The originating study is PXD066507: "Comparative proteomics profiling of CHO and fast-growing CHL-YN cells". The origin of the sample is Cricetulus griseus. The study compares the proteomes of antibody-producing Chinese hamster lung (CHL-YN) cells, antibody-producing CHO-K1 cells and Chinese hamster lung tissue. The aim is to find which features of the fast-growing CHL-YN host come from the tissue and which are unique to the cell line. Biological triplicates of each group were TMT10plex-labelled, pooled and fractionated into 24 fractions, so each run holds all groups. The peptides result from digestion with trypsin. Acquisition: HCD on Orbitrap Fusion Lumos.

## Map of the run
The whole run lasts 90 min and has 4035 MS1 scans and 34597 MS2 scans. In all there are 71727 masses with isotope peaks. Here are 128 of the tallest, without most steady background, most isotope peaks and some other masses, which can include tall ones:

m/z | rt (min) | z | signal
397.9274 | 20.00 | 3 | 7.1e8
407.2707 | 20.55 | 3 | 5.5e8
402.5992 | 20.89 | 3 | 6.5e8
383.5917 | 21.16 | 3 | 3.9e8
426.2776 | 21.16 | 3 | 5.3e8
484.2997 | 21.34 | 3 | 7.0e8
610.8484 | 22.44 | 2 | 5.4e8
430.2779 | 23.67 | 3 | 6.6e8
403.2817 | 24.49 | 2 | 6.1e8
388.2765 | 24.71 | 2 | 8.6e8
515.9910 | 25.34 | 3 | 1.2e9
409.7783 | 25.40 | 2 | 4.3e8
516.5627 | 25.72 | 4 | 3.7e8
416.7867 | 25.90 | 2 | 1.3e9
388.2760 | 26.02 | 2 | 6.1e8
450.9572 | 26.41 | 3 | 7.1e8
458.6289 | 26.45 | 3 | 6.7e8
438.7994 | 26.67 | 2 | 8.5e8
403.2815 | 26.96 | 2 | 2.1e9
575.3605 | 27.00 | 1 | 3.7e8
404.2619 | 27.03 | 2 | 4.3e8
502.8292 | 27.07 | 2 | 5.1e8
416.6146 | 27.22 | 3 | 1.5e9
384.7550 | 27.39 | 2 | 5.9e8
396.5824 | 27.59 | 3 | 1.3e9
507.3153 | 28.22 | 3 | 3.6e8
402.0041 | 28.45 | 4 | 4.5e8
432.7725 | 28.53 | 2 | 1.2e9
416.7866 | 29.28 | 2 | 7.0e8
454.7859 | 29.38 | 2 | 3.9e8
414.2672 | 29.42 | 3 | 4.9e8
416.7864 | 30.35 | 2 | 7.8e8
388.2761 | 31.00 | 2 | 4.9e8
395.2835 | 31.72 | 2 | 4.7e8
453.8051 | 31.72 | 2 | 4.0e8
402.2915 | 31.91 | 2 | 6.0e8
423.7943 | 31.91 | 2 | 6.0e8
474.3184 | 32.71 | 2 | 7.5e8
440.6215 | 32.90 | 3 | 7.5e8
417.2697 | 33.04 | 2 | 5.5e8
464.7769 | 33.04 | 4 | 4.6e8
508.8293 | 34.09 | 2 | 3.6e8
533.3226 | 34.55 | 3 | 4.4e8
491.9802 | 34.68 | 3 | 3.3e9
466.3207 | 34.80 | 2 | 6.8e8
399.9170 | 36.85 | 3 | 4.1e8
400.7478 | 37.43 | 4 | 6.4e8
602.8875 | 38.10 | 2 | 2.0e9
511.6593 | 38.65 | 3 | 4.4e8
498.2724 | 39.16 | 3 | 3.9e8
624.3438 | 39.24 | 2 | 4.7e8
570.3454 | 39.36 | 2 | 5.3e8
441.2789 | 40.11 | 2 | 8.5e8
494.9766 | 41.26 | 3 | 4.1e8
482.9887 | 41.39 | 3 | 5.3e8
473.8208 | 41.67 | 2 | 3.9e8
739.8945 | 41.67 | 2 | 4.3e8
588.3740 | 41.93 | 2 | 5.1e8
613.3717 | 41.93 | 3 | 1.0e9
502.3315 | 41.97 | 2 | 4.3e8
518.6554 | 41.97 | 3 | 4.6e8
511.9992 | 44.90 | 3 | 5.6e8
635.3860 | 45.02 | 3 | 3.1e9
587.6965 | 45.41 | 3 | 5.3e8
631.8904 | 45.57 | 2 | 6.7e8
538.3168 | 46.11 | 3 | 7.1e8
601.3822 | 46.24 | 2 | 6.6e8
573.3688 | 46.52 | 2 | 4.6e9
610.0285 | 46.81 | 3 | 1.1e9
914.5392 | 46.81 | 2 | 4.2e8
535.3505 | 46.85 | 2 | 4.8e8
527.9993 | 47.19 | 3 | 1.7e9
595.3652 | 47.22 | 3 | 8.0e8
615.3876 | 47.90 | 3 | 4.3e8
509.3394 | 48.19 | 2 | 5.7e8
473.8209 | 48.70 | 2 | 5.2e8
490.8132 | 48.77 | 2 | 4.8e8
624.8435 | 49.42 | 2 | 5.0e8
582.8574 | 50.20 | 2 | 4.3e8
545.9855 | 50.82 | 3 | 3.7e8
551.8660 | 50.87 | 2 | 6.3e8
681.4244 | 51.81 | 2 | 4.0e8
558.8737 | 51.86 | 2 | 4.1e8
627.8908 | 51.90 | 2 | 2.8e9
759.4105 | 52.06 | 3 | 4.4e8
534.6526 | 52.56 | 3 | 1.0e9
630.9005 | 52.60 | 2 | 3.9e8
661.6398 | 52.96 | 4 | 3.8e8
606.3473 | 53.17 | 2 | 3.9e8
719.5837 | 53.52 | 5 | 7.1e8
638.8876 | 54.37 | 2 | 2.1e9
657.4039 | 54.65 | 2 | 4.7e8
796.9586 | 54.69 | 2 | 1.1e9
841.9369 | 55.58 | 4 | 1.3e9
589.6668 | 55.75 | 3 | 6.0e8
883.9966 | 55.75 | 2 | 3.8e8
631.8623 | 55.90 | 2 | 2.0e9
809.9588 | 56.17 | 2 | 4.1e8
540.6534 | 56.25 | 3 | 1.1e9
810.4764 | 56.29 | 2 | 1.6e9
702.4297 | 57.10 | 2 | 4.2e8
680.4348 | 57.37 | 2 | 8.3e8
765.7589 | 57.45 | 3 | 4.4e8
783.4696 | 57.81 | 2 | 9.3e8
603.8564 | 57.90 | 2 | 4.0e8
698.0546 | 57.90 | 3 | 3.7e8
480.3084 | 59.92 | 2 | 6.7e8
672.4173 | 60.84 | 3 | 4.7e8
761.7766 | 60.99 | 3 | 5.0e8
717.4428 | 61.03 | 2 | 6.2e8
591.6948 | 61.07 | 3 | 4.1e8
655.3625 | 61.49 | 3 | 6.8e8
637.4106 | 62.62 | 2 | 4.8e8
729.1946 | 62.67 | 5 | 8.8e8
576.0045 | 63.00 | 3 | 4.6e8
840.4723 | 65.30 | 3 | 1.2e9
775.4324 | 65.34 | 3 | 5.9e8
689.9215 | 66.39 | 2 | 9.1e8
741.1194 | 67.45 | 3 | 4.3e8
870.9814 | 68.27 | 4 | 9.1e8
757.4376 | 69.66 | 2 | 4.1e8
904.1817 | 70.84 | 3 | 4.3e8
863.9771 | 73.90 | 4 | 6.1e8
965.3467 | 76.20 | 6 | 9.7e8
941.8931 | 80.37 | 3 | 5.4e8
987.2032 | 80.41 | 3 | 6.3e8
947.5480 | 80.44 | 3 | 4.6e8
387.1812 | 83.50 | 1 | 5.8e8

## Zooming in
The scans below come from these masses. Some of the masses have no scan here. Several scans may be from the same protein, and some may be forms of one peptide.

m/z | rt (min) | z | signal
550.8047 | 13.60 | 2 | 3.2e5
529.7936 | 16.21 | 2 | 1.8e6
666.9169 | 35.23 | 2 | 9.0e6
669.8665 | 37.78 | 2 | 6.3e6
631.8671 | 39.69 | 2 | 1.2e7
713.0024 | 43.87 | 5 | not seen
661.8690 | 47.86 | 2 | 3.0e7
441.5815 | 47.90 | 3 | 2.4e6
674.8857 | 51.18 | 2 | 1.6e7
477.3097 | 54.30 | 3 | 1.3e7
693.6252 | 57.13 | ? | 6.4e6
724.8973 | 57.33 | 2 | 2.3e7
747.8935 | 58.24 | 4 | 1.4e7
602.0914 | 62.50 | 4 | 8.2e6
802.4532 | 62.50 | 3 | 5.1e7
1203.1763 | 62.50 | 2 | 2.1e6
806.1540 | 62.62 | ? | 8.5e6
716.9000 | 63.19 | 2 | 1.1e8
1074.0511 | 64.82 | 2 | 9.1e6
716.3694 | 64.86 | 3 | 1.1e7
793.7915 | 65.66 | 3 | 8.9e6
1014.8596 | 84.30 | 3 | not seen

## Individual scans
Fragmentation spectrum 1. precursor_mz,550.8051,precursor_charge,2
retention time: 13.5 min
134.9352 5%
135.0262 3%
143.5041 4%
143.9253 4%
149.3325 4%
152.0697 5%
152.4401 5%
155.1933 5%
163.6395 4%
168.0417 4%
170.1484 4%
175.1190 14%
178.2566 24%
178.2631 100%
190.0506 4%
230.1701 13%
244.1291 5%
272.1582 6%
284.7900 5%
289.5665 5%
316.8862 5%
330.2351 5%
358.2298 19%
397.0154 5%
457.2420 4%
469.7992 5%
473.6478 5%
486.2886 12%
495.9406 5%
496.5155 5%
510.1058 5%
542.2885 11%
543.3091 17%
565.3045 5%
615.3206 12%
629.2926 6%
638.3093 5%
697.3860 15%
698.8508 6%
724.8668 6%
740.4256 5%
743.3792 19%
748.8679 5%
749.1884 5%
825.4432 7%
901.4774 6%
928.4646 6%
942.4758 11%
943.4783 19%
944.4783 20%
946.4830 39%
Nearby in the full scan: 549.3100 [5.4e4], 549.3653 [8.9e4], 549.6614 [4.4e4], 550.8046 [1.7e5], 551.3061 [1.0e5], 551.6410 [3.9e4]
Sequence: (+229.16)-QQGPGAGTR
Estimated probability: 99%
From: TAF6-like RNA polymerase II p300/CBP-associated factor-associated factor 65 kDa subunit 6L (H671_3g9645, A0A061I9P3)
Fragment annotation:
743.38 → y8
358.23 → b1
543.31 → b3
697.39 → b5
175.12 → y1
230.17 → whole tag
486.29 → b2
615.32 → y7
542.29 → precursor-NH3++
825.44 → b7
330.24 → a1

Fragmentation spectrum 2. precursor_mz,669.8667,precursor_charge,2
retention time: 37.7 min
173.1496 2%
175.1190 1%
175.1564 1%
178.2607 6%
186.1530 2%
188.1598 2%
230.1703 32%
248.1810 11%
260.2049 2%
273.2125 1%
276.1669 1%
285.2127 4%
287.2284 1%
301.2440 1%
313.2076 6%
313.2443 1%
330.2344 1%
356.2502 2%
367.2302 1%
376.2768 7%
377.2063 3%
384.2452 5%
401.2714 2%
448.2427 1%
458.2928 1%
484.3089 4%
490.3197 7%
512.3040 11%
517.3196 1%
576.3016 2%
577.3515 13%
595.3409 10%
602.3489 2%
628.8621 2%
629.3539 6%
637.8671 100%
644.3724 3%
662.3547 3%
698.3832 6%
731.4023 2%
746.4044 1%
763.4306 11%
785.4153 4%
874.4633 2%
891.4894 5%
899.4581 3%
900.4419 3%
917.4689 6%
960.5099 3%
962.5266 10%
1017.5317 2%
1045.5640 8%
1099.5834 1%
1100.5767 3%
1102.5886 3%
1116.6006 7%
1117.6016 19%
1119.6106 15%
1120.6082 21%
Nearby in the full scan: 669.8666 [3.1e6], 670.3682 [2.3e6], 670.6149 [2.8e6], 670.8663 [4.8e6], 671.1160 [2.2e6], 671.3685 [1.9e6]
Sequence: (+229.16)-M(+15.99)AQWSNK(+229.16)
Estimated probability: 99%
From: a variant or close relative of Glutathione S-transferase Mu 4 (H671_1g2857, A0A061IJC4)
Fragment annotation:
637.87 → precursor-CH4SO++
230.17 → whole tag
577.35 → y3
512.30 → b3-CH4SO
763.43 → y4
962.53 → y6
376.28 → y1
490.32 → y2
698.38 → b4-CH4SO
891.49 → y5
384.25 → b2-CH4SO
785.42 → b5-CH4SO
899.46 → b6-CH4SO
377.21 → b1
874.46 → y5-NH3
576.30 → b3
448.24 → b2
746.40 → y4-NH3

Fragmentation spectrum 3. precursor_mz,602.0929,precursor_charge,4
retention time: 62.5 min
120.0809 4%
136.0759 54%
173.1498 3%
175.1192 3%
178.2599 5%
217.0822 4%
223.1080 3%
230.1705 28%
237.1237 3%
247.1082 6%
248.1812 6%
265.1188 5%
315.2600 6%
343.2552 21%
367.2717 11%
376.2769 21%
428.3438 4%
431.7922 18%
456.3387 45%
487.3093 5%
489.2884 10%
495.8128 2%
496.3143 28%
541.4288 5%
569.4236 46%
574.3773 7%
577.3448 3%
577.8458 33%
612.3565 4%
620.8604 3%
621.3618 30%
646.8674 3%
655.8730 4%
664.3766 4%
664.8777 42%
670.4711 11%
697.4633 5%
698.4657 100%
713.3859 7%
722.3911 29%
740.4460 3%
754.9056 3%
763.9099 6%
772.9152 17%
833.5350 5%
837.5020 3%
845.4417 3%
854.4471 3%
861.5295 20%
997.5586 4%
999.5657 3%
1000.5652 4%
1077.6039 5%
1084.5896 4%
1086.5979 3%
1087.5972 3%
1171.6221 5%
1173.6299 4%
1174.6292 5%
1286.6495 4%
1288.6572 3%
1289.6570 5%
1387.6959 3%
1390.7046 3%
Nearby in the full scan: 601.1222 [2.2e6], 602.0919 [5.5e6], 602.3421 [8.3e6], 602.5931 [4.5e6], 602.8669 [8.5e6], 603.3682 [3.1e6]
Sequence: (+229.16)-LLLEYTDSSYEEK(+229.16)K(+229.16)
Estimated probability: 99%
From: Glutathione S-transferase Mu 4 (H671_1g2857, A0A061IJC4)
Fragment annotation:
698.47 → b4
136.08 → imm(Y)
569.42 → b3
456.34 → b2
664.88 → y7++
577.85 → y5++
621.36 → y6++
722.39 → y8++
230.17 → whole tag
496.31 → y4++
376.28 → y1
343.26 → b1
861.53 → b5
431.79 → y3++
772.92 → y9++
670.47 → a4
367.27 → y2++
713.39 → y8-H2O++
247.11 → int YT-H2O
315.26 → a1
763.91 → y9-H2O++
487.31 → y4-H2O++
265.12 → int YT
833.54 → a5
1077.60 → b7
541.43 → a3
655.87 → y7-H2O++
217.08 → int TD
428.34 → a2
612.36 → y6-H2O++
854.45 → y10++
237.12 → int YT-CO
845.44 → y10-H2O++

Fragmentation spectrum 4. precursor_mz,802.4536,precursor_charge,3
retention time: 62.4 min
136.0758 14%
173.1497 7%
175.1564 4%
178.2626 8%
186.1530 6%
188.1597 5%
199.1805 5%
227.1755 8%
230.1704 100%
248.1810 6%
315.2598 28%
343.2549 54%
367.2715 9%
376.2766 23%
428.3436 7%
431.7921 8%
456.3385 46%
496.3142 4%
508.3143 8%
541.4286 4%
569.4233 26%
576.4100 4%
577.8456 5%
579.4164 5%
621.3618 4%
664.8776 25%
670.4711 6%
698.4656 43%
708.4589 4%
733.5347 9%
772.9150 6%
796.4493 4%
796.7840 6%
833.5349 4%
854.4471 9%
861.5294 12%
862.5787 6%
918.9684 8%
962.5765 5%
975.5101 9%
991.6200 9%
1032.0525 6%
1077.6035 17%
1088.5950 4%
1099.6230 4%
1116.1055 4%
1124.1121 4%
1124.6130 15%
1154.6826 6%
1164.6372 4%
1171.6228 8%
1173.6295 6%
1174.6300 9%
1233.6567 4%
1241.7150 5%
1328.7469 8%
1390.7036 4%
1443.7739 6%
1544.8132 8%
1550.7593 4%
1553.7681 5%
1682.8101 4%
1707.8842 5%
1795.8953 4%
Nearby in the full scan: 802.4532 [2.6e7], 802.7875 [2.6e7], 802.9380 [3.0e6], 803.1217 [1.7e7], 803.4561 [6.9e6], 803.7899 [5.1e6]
Same neutral mass as scan 3, at another charge and at about the same time. The peaks in common include that scan's y2++, y3++, y4++, y5++, y6++, y7++, y9++ and y10++.
Sequence: (+229.16)-LLLEYTDSSYEEK(+229.16)K(+229.16)
Estimated probability: 99%
From: Glutathione S-transferase Mu 4 (H671_1g2857, A0A061IJC4)
Fragment annotation:
230.17 → whole tag
343.25 → b1
456.34 → b2
698.47 → b4
315.26 → a1
569.42 → b3
664.88 → y7++
376.28 → y1
1077.60 → b7
136.08 → imm(Y)
861.53 → b5
367.27 → y2++
854.45 → y10++
991.62 → y4
975.51 → y12++
733.53 → y2
918.97 → y11++
1544.81 → y9
431.79 → y3++
1328.75 → y7
227.18 → int LL
428.34 → a2
1154.68 → y5
796.78 → precursor-NH3+++
772.92 → y9++
1032.05 → y13++
862.58 → y3
670.47 → a4
1443.77 → y8
1241.72 → y6
199.18 → int LL-CO
962.58 → b6
1707.88 → y10
577.85 → y5++
621.36 → y6++
541.43 → a3
496.31 → y4++
833.53 → a5
1164.64 → b8
796.45 → precursor-H2O+++
1233.66 → b9-H2O

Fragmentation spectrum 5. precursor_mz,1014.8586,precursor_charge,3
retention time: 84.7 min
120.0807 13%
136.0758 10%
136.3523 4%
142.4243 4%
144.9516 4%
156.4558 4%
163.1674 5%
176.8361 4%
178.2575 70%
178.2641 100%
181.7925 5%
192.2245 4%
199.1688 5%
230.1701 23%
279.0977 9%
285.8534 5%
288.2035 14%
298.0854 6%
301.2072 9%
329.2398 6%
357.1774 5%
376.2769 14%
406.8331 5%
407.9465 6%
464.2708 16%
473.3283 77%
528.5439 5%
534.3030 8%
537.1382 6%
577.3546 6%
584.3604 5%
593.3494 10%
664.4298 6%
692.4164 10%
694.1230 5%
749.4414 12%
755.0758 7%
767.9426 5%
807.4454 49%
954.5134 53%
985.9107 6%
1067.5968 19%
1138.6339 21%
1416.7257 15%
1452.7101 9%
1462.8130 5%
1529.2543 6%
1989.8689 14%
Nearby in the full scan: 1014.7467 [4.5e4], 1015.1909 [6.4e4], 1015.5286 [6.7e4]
Sequence: (+229.16)-VTYVDFLAYDVLDQYQMFEPK(+229.16)
Estimated probability: 99%
From: Glutathione S-transferase Mu 4 (H671_1g2857, A0A061IJC4)
Fragment annotation:
473.33 → y2
954.51 → b6
807.45 → b5
230.17 → whole tag
1138.63 → b8
1067.60 → b7
1416.73 → b10
376.28 → y1
120.08 → imm(F)
749.44 → y4
136.08 → imm(Y)
692.42 → b4
593.35 → b3
279.10 → int YD
329.24 → b1
584.36 → y3-H2O
357.18 → int LDQ

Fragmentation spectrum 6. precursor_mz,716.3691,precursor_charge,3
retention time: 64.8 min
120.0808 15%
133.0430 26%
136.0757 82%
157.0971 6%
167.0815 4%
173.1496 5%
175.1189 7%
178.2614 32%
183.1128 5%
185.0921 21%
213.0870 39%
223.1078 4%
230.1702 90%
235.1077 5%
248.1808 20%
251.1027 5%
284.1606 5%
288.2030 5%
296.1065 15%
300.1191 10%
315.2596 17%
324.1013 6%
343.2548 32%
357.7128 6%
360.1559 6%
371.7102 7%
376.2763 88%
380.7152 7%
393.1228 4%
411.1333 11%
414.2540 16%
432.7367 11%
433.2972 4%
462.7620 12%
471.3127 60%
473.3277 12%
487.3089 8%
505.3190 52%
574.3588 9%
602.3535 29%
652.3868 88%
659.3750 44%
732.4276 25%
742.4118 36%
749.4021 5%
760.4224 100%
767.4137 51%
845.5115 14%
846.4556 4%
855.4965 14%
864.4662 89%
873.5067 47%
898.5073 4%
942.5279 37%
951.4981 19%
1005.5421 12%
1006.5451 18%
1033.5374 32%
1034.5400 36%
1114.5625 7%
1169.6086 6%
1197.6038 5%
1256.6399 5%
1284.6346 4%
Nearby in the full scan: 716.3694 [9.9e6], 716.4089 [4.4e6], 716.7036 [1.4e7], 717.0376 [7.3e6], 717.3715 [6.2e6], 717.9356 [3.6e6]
Sequence: (+229.16)-IQMGTLC(+57.02)YSPDFEK(+229.16)
Estimated probability: 99%
From: a variant or close relative of Glutathione S-transferase Mu 4 (H671_1g2857, A0A061IJC4)
Fragment annotation:
760.42 → b5
230.17 → whole tag
864.47 → y5
376.28 → y1
652.39 → y3
136.08 → imm(Y)
471.31 → b2
505.32 → y2
767.41 → y4
873.51 → b6
659.38 → b4
213.09 → int PD
742.41 → b5-H2O
1034.54 → b7 iso1
343.25 → b1
1033.54 → b7
602.35 → b3
133.04 → imm(C(cam))
732.43 → a5
185.09 → int SP
951.50 → y6
315.26 → a1
296.11 → int C(+57.02)Y-CO
120.08 → imm(F)
855.50 → b6-H2O
845.51 → a6
1005.54 → a7
432.74 → y5++
411.13 → int C(+57.02)YS
300.12 → int SPD
574.36 → a3
487.31 → y2-H2O
1114.56 → y7
157.10 → int SP-CO
324.10 → int C(+57.02)Y
360.16 → int PDF
251.10 → int YS
749.40 → y4-H2O
223.11 → int YS-CO
846.46 → y5-H2O
393.12 → int C(+57.02)YS-H2O
167.08 → int SP-H2O

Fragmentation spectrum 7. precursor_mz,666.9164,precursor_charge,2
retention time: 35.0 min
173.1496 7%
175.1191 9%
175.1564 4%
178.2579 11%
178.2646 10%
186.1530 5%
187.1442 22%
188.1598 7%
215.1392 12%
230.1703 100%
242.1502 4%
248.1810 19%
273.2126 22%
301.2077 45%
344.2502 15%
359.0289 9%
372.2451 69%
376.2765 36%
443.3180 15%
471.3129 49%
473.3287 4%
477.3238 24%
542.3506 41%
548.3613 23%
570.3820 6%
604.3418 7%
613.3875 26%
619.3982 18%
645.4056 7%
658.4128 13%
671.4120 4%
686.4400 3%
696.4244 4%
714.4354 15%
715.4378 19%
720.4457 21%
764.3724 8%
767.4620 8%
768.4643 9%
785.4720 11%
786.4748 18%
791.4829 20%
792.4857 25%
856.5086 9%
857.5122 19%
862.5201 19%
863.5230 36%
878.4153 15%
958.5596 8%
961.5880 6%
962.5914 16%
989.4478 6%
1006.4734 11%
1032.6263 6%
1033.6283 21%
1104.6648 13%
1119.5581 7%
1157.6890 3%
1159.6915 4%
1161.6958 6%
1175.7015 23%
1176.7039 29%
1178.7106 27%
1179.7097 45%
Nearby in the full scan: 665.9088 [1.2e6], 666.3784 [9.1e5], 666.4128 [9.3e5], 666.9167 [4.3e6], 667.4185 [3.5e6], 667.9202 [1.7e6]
Sequence: (+229.16)-AAVAATAATK(+229.16)
Estimated probability: 99%
From: Very-long-chain (3R)-3-hydroxyacyl-CoA dehydratase (Hacd2, A0A8C2L9Y9)
Fragment annotation:
230.17 → whole tag
372.25 → b2
471.31 → b3
301.21 → b1
542.35 → b4
376.28 → y1
613.39 → b5
477.32 → y2
548.36 → y3
273.21 → a1
720.45 → y5
791.48 → y6
862.52 → y7
619.40 → y4
714.44 → b6
443.32 → a3
344.25 → a2
785.47 → b7
856.51 → b8
767.46 → b7-H2O
1032.63 → y9
961.59 → y8
242.15 → int AVA
696.42 → b6-H2O
686.44 → a6

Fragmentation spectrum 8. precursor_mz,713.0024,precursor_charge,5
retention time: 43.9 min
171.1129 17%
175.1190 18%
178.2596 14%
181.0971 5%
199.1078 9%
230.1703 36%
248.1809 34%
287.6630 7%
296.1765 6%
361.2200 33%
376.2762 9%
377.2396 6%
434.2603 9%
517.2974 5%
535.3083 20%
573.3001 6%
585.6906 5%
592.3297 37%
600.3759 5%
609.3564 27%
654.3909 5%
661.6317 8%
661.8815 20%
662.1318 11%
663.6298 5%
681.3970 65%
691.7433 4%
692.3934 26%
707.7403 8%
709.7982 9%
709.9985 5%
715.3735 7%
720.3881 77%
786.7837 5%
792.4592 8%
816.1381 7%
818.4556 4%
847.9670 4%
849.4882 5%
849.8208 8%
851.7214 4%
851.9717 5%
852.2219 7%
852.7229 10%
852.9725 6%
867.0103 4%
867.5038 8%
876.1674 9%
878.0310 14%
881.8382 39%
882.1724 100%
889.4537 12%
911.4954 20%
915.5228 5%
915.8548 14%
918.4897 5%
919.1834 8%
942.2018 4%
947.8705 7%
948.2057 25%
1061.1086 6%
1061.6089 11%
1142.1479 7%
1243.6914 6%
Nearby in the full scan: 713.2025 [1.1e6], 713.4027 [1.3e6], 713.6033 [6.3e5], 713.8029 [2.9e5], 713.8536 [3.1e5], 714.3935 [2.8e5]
Sequence: (+229.16)-FGTGQPTPTAPRPPGDK(+229.16)K(+229.16)EPVAAPDSVR
Estimated probability: 99%
From: TAF6-like RNA polymerase II p300/CBP-associated factor-associated factor 65 kDa subunit 6L (H671_3g9645, A0A061I9P3)
Fragment annotation:
882.17 → y21+++ iso1
720.39 → b5
881.84 → y21+++
592.33 → b4
230.17 → whole tag
361.22 → y3
692.39 → a5
535.31 → b3
911.50 → y9
175.12 → y1
878.03 → y12++
915.85 → y22+++ iso1
1061.61 → y16++ iso1
434.26 → b2
849.82 → y20+++ iso1
707.74 → y16+++
715.37 → y7
947.87 → y23+++
1061.11 → y16++
573.30 → y5
377.24 → b1
915.52 → y22+++
918.49 → b7
585.69 → y12+++
517.30 → b3-H2O
849.49 → y20+++

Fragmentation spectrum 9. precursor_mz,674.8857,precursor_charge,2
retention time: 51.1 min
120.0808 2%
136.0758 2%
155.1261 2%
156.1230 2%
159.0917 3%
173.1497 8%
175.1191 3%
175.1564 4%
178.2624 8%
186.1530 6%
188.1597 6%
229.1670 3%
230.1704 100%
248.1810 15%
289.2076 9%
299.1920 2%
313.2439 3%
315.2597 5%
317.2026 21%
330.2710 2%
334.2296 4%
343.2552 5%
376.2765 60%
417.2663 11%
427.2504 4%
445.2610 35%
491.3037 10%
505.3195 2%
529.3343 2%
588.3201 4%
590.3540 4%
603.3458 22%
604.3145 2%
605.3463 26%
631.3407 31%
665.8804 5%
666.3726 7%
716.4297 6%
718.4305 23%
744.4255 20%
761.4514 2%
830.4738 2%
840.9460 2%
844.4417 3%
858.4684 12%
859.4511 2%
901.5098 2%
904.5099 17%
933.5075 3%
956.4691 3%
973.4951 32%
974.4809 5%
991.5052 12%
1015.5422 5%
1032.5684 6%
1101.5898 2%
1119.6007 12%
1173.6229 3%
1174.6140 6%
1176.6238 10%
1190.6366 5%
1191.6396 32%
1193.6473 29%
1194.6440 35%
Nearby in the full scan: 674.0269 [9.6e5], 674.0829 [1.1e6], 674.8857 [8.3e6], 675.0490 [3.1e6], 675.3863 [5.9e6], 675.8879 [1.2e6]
Sequence: (+229.16)-SQWLNDK(+229.16)
Estimated probability: 99%
From: a variant or close relative of Glutathione S-transferase Mu 4 (H671_1g2857, A0A061IJC4)
Fragment annotation:
230.17 → whole tag
376.28 → y1
445.26 → b2
973.50 → b6
631.34 → b3
605.35 → y3
718.43 → y4
603.35 → a3
317.20 → b1
744.43 → b4
904.51 → y5
858.47 → b5
417.27 → a2
491.30 → y2
289.21 → a1
666.37 → precursor-NH3++
716.43 → a4
1032.57 → y6
1015.54 → y6-NH3
665.88 → precursor-H2O++
427.25 → b2-H2O
588.32 → y3-NH3
159.09 → imm(W)
956.47 → b6-NH3
830.47 → a5

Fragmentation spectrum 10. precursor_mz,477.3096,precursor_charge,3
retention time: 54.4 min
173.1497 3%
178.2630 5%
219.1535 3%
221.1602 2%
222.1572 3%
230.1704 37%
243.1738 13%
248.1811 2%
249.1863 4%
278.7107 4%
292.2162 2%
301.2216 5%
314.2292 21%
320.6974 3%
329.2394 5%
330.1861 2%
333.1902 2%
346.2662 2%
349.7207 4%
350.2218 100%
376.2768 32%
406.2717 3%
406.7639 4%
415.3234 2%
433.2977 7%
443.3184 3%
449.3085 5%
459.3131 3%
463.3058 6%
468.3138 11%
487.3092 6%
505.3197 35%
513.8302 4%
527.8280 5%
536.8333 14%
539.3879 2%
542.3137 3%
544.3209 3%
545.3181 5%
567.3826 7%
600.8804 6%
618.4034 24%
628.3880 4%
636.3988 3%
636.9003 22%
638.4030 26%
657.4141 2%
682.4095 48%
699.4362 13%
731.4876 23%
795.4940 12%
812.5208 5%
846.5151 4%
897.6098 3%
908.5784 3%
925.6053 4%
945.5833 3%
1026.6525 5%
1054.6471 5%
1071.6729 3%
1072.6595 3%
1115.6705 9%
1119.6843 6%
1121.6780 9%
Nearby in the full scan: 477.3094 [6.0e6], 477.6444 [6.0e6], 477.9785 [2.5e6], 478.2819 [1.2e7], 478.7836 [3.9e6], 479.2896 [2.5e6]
Sequence: (+229.16)-VRVDILEK(+229.16)
Estimated probability: 99%
From: a variant or close relative of Glutathione S-transferase Mu 4 (H671_1g2857, A0A061IJC4)
Fragment annotation:
350.22 → b4++
682.41 → b4-NH3
230.17 → whole tag
505.32 → y2
376.28 → y1
618.40 → y3
731.49 → y4
699.44 → b4
243.17 → b2++
795.49 → b5-NH3
468.31 → b2-NH3
567.38 → b3-NH3
463.31 → b6++
487.31 → y2-H2O
527.83 → b7++
329.24 → b1
1026.65 → a7
812.52 → b5
1054.65 → b7
406.76 → b5++
846.52 → y5
925.61 → b6
897.61 → a6
908.58 → b6-NH3
945.58 → y6

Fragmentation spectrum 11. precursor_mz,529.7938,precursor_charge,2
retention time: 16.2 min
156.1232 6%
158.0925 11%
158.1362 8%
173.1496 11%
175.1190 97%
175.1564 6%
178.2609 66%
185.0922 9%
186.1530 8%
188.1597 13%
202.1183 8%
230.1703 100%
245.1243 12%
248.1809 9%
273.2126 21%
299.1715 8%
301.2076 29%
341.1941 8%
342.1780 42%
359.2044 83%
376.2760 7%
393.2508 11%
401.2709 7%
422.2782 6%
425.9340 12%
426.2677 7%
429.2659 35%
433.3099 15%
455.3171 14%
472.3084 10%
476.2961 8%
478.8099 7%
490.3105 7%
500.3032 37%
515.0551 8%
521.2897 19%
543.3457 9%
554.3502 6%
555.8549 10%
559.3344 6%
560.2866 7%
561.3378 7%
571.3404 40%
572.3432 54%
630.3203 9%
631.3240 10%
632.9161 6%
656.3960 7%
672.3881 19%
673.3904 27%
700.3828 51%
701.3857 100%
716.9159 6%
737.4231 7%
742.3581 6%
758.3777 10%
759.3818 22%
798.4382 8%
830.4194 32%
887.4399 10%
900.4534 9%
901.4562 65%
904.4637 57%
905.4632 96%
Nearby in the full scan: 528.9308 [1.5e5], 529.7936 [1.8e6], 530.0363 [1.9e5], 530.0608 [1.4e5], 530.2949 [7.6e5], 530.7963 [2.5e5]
Sequence: (+229.16)-AQAAEPSR
Estimated probability: 99%
From: TAF6-like RNA polymerase II p300/CBP-associated factor-associated factor 65 kDa subunit 6L (H671_3g9645, A0A061I9P3)
Fragment annotation:
230.17 → whole tag
175.12 → y1
359.20 → y3
700.38 → b5
342.18 → y3-NH3
571.34 → b4
500.30 → b3
429.27 → b2
301.21 → b1
273.21 → a1
672.39 → a5
245.12 → y2-NH3
158.09 → y1-NH3
758.38 → y7
472.31 → a3
630.32 → y6
543.35 → a4
341.19 → y3-H2O
401.27 → a2

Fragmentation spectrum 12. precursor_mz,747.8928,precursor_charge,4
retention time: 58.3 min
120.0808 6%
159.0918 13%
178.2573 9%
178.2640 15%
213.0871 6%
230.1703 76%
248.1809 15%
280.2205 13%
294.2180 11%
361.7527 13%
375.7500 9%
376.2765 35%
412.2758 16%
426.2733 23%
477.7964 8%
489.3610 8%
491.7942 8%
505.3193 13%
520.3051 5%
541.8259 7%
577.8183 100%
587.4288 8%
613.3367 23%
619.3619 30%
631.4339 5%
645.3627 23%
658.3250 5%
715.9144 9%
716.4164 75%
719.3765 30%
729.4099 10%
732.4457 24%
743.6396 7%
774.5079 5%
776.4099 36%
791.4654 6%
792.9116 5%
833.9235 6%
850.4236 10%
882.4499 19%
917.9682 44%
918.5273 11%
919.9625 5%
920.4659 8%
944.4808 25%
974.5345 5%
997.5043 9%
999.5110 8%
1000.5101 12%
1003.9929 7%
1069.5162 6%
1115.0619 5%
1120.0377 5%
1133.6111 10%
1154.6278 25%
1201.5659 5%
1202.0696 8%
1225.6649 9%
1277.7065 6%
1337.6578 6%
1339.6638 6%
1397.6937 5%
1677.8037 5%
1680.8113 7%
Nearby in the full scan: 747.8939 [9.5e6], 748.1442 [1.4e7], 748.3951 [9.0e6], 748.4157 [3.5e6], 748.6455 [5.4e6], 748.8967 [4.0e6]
Sequence: (+229.16)-K(+229.16)YTMGDAPDFDRSQWLNEK(+229.16)
Estimated probability: 99%
From: Glutathione S-transferase Mu 4 (H671_1g2857, A0A061IJC4)
Fragment annotation:
577.82 → b6++
230.17 → whole tag
917.97 → y13++
776.41 → y10++
376.28 → y1
719.38 → b9++
619.36 → y3
1154.63 → b6
732.45 → y4
645.36 → y8++
613.34 → b7++
426.27 → b3++
882.45 → y12++
159.09 → imm(W)
505.32 → y2
918.53 → y5
294.22 → b1++
1133.61 → y7
850.42 → b11++
1225.66 → b7
375.75 → b2++
491.79 → b4++
920.47 → b12-NH3++ iso1
1202.07 → y18++ iso1
587.43 → b1
1003.99 → y15++
743.64 → precursor-NH3++++
1069.52 → y16++
120.08 → imm(F)
213.09 → int PD
833.92 → y11++
520.31 → b5++
792.91 → b10++
919.96 → b12-NH3++
1201.57 → y18++
1120.04 → y17++

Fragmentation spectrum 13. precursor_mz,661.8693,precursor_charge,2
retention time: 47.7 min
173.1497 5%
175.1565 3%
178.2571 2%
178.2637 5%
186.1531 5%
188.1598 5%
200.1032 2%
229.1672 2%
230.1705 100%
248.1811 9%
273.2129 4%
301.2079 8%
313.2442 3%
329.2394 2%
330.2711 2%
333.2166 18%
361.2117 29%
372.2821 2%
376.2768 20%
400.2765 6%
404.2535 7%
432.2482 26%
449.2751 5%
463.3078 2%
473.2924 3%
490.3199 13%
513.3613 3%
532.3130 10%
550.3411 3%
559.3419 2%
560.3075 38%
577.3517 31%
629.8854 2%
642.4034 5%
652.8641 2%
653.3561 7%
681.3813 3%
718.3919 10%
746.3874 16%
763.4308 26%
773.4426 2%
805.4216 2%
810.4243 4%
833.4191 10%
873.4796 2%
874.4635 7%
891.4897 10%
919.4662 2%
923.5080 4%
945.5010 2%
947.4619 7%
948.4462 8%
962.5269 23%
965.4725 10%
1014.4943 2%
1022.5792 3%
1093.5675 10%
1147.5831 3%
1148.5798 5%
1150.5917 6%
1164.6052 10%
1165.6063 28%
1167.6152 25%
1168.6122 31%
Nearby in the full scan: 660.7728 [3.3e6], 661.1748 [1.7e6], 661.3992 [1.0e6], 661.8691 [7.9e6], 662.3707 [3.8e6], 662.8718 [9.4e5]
Relative to scan 2, this peptide measures about 15.99 Da lighter. Recurring here: scan 2's y1, y2, y3, y4, y5 and y6. Moved by the same mass: that scan's b1 to 361.21, b2 to 432.25, b3 to 560.31.
Sequence: (+229.16)-MAQWSNK(+229.16)
Estimated probability: 99%
From: a variant or close relative of Glutathione S-transferase Mu 4 (H671_1g2857, A0A061IJC4)
Fragment annotation:
230.17 → whole tag
560.31 → b3
577.35 → y3
361.21 → b1
432.25 → b2
763.43 → y4
962.53 → y6
376.28 → y1
333.22 → a1
746.39 → b4
490.32 → y2
718.39 → a4
891.49 → y5
833.42 → b5
532.31 → a3
653.36 → precursor-NH3++
404.25 → a2
874.46 → y5-NH3
947.46 → b6
473.29 → y2-NH3
805.42 → a5
945.50 → y6-NH3
873.48 → y5-H2O
652.86 → precursor-H2O++
200.10 → int AQ
559.34 → y3-H2O
919.47 → a6

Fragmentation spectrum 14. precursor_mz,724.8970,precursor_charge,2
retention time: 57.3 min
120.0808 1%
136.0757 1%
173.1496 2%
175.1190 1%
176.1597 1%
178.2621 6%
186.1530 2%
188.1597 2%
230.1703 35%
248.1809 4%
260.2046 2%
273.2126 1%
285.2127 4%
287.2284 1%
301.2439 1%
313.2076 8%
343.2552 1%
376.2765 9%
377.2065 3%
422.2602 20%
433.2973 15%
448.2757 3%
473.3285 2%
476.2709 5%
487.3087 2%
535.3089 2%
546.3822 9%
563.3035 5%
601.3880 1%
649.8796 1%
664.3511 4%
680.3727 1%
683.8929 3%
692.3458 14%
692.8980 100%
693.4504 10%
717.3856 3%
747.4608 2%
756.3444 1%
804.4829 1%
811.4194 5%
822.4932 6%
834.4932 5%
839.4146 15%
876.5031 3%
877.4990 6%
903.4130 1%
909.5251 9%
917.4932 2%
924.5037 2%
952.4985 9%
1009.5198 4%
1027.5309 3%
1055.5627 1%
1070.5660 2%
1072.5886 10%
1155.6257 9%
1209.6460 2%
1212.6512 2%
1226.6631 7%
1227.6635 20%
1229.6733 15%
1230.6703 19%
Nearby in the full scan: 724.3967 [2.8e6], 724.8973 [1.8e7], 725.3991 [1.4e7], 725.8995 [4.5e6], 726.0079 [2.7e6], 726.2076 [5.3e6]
Sequence: (+229.16)-M(+15.99)YSEFLGK(+229.16)
Estimated probability: 99%
From: Glutathione S-transferase Mu 4 (H671_1g2857, A0A061IJC4)
Fragment annotation:
692.90 → precursor-CH4SO++
230.17 → whole tag
433.30 → y2
839.41 → b5-CH4SO
692.35 → b4-CH4SO
693.45 → y4
1072.59 → y7
952.50 → b6-CH4SO
376.28 → y1
909.53 → y6
546.38 → y3
822.49 → y5
476.27 → b2-CH4SO
563.30 → b3-CH4SO
1009.52 → b7-CH4SO
377.21 → b1
1055.56 → y7-NH3
756.34 → b4
136.08 → imm(Y)
903.41 → b5
804.48 → y5-H2O
120.08 → imm(F)

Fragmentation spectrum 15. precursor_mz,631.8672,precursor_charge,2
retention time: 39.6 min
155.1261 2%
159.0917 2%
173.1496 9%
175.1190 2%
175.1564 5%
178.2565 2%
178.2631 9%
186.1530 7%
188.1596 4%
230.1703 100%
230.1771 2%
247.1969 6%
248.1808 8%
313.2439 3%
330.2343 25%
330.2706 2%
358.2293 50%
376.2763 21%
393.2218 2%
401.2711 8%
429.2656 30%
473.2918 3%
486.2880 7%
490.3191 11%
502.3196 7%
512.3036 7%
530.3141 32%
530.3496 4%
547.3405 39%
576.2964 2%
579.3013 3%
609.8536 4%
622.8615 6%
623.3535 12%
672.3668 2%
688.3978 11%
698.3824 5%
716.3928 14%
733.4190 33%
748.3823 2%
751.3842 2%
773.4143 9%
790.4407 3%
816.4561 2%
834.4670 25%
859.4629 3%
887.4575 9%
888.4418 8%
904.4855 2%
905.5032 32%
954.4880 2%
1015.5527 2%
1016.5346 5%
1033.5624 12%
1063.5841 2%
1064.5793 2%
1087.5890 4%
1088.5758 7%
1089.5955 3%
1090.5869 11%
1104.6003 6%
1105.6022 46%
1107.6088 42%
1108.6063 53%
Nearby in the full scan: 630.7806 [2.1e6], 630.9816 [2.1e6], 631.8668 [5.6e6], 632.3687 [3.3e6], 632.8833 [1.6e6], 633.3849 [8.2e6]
Sequence: (+229.16)-QATWGNK(+229.16)
Estimated probability: 99%
From: a variant or close relative of Glutathione S-transferase Mu 4 (H671_1g2857, A0A061IJC4)
Fragment annotation:
230.17 → whole tag
358.23 → b1
547.34 → y3
733.42 → y4
530.31 → b3
905.50 → y6
429.27 → b2
834.47 → y5
330.23 → a1
376.28 → y1
716.39 → b4
623.35 → precursor-NH3++
490.32 → y2
688.40 → a4
887.46 → b6
773.41 → b5
401.27 → a2
502.32 → a3
512.30 → b3-H2O
622.86 → precursor-H2O++
698.38 → b4-H2O
473.29 → y2-NH3
859.46 → a6
816.46 → y5-H2O
159.09 → imm(W)

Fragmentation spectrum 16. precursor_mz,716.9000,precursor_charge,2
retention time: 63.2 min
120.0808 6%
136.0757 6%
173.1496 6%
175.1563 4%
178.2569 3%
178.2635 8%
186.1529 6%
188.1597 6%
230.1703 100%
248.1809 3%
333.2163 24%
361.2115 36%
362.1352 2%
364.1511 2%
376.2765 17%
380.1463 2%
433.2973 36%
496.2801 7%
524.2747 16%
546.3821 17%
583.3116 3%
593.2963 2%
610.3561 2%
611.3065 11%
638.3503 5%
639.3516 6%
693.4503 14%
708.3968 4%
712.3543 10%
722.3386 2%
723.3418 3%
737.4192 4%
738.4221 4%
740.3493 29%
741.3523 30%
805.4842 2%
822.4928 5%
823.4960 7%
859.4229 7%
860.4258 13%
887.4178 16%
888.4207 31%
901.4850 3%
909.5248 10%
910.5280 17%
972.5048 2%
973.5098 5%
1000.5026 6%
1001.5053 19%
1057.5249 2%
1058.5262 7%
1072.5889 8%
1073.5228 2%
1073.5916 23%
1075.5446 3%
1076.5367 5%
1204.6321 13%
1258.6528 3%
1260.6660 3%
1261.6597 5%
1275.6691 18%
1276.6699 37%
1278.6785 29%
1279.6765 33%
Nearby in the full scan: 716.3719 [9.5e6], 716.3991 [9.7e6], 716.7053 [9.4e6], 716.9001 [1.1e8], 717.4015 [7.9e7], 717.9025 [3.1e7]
Relative to scan 14, this peptide measures about 15.99 Da lighter. Shared peaks include that scan's y1, y2, y3, y4, y5, y6 and y7. Shifted by that mass: scan 14's b1 to 361.21, b4 to 740.35, b5 to 887.42.
Sequence: (+229.16)-MYSEFLGK(+229.16)
Estimated probability: 99%
From: Glutathione S-transferase Mu 4 (H671_1g2857, A0A061IJC4)
Fragment annotation:
230.17 → whole tag
361.21 → b1
433.30 → y2
740.35 → b4
333.22 → a1
546.38 → y3
376.28 → y1
887.42 → b5
524.27 → b2
693.45 → y4
611.31 → b3
909.52 → y6
712.35 → a4
1072.59 → y7
859.42 → a5
496.28 → a2
1000.50 → b6
136.08 → imm(Y)
120.08 → imm(F)
822.49 → y5
583.31 → a3
1057.52 → b7
722.34 → b4-H2O
972.50 → a6
362.14 → int YSE-H2O
593.30 → b3-H2O
364.15 → int SEF
380.15 → int YSE

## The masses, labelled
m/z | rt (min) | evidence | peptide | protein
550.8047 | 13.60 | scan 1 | (+229.16)-QQGPGAGTR | TAF6-like RNA polymerase II p300/CBP-associated factor-associated factor 65 kDa subunit 6L (A0A061I9P3)
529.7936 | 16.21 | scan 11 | (+229.16)-AQAAEPSR | TAF6-like RNA polymerase II p300/CBP-associated factor-associated factor 65 kDa subunit 6L (A0A061I9P3)
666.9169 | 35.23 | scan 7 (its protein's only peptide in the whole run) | (+229.16)-AAVAATAATK(+229.16) | Hacd2 (rests on one peptide)
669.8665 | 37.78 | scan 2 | (+229.16)-M(+15.99)AQWSNK(+229.16) | a variant or close relative of Glutathione S-transferase Mu 4 (A0A061IJC4)
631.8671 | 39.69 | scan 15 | (+229.16)-QATWGNK(+229.16) | a variant or close relative of Glutathione S-transferase Mu 4 (A0A061IJC4)
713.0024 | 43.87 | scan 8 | (+229.16)-FGTGQPTPTAPRPPGDK(+229.16)K(+229.16)EPVAAPDSVR | TAF6-like RNA polymerase II p300/CBP-associated factor-associated factor 65 kDa subunit 6L (A0A061I9P3)
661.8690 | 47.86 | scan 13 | (+229.16)-MAQWSNK(+229.16) | a variant or close relative of Glutathione S-transferase Mu 4 (A0A061IJC4)
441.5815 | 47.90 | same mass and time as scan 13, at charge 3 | (+229.16)-MAQWSNK(+229.16) | a variant or close relative of Glutathione S-transferase Mu 4 (A0A061IJC4)
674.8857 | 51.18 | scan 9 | (+229.16)-SQWLNDK(+229.16) | a variant or close relative of Glutathione S-transferase Mu 4 (A0A061IJC4)
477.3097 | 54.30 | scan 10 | (+229.16)-VRVDILEK(+229.16) | a variant or close relative of Glutathione S-transferase Mu 4 (A0A061IJC4)
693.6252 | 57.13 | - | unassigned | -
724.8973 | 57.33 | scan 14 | (+229.16)-M(+15.99)YSEFLGK(+229.16) | Glutathione S-transferase Mu 4 (A0A061IJC4)
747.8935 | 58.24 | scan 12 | (+229.16)-K(+229.16)YTMGDAPDFDRSQWLNEK(+229.16) | Glutathione S-transferase Mu 4 (A0A061IJC4)
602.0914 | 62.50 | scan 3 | (+229.16)-LLLEYTDSSYEEK(+229.16)K(+229.16) | Glutathione S-transferase Mu 4 (A0A061IJC4)
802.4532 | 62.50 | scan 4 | (+229.16)-LLLEYTDSSYEEK(+229.16)K(+229.16) | Glutathione S-transferase Mu 4 (A0A061IJC4)
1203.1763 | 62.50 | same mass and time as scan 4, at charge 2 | (+229.16)-LLLEYTDSSYEEK(+229.16)K(+229.16) | Glutathione S-transferase Mu 4 (A0A061IJC4)
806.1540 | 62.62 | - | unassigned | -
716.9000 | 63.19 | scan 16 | (+229.16)-MYSEFLGK(+229.16) | Glutathione S-transferase Mu 4 (A0A061IJC4)
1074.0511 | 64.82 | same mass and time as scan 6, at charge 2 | (+229.16)-IQMGTLC(+57.02)YSPDFEK(+229.16) | a variant or close relative of Glutathione S-transferase Mu 4 (A0A061IJC4)
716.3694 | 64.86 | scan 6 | (+229.16)-IQMGTLC(+57.02)YSPDFEK(+229.16) | a variant or close relative of Glutathione S-transferase Mu 4 (A0A061IJC4)
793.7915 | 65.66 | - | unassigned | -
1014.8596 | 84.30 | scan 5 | (+229.16)-VTYVDFLAYDVLDQYQMFEPK(+229.16) | Glutathione S-transferase Mu 4 (A0A061IJC4)

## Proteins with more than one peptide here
- Scans 1, 8 and 11: 3 peptides of TAF6-like RNA polymerase II p300/CBP-associated factor-associated factor 65 kDa subunit 6L (H671_3g9645, A0A061I9P3). These scans cover residues 374-381, 455-482 and 530-538 of its 799 residues.
- Scans 2, 3, 4, 5, 6, 9, 10, 12, 13, 14, 15 and 16: 9 peptides of Glutathione S-transferase Mu 4 (H671_1g2857, A0A061IJC4) or of its close relatives.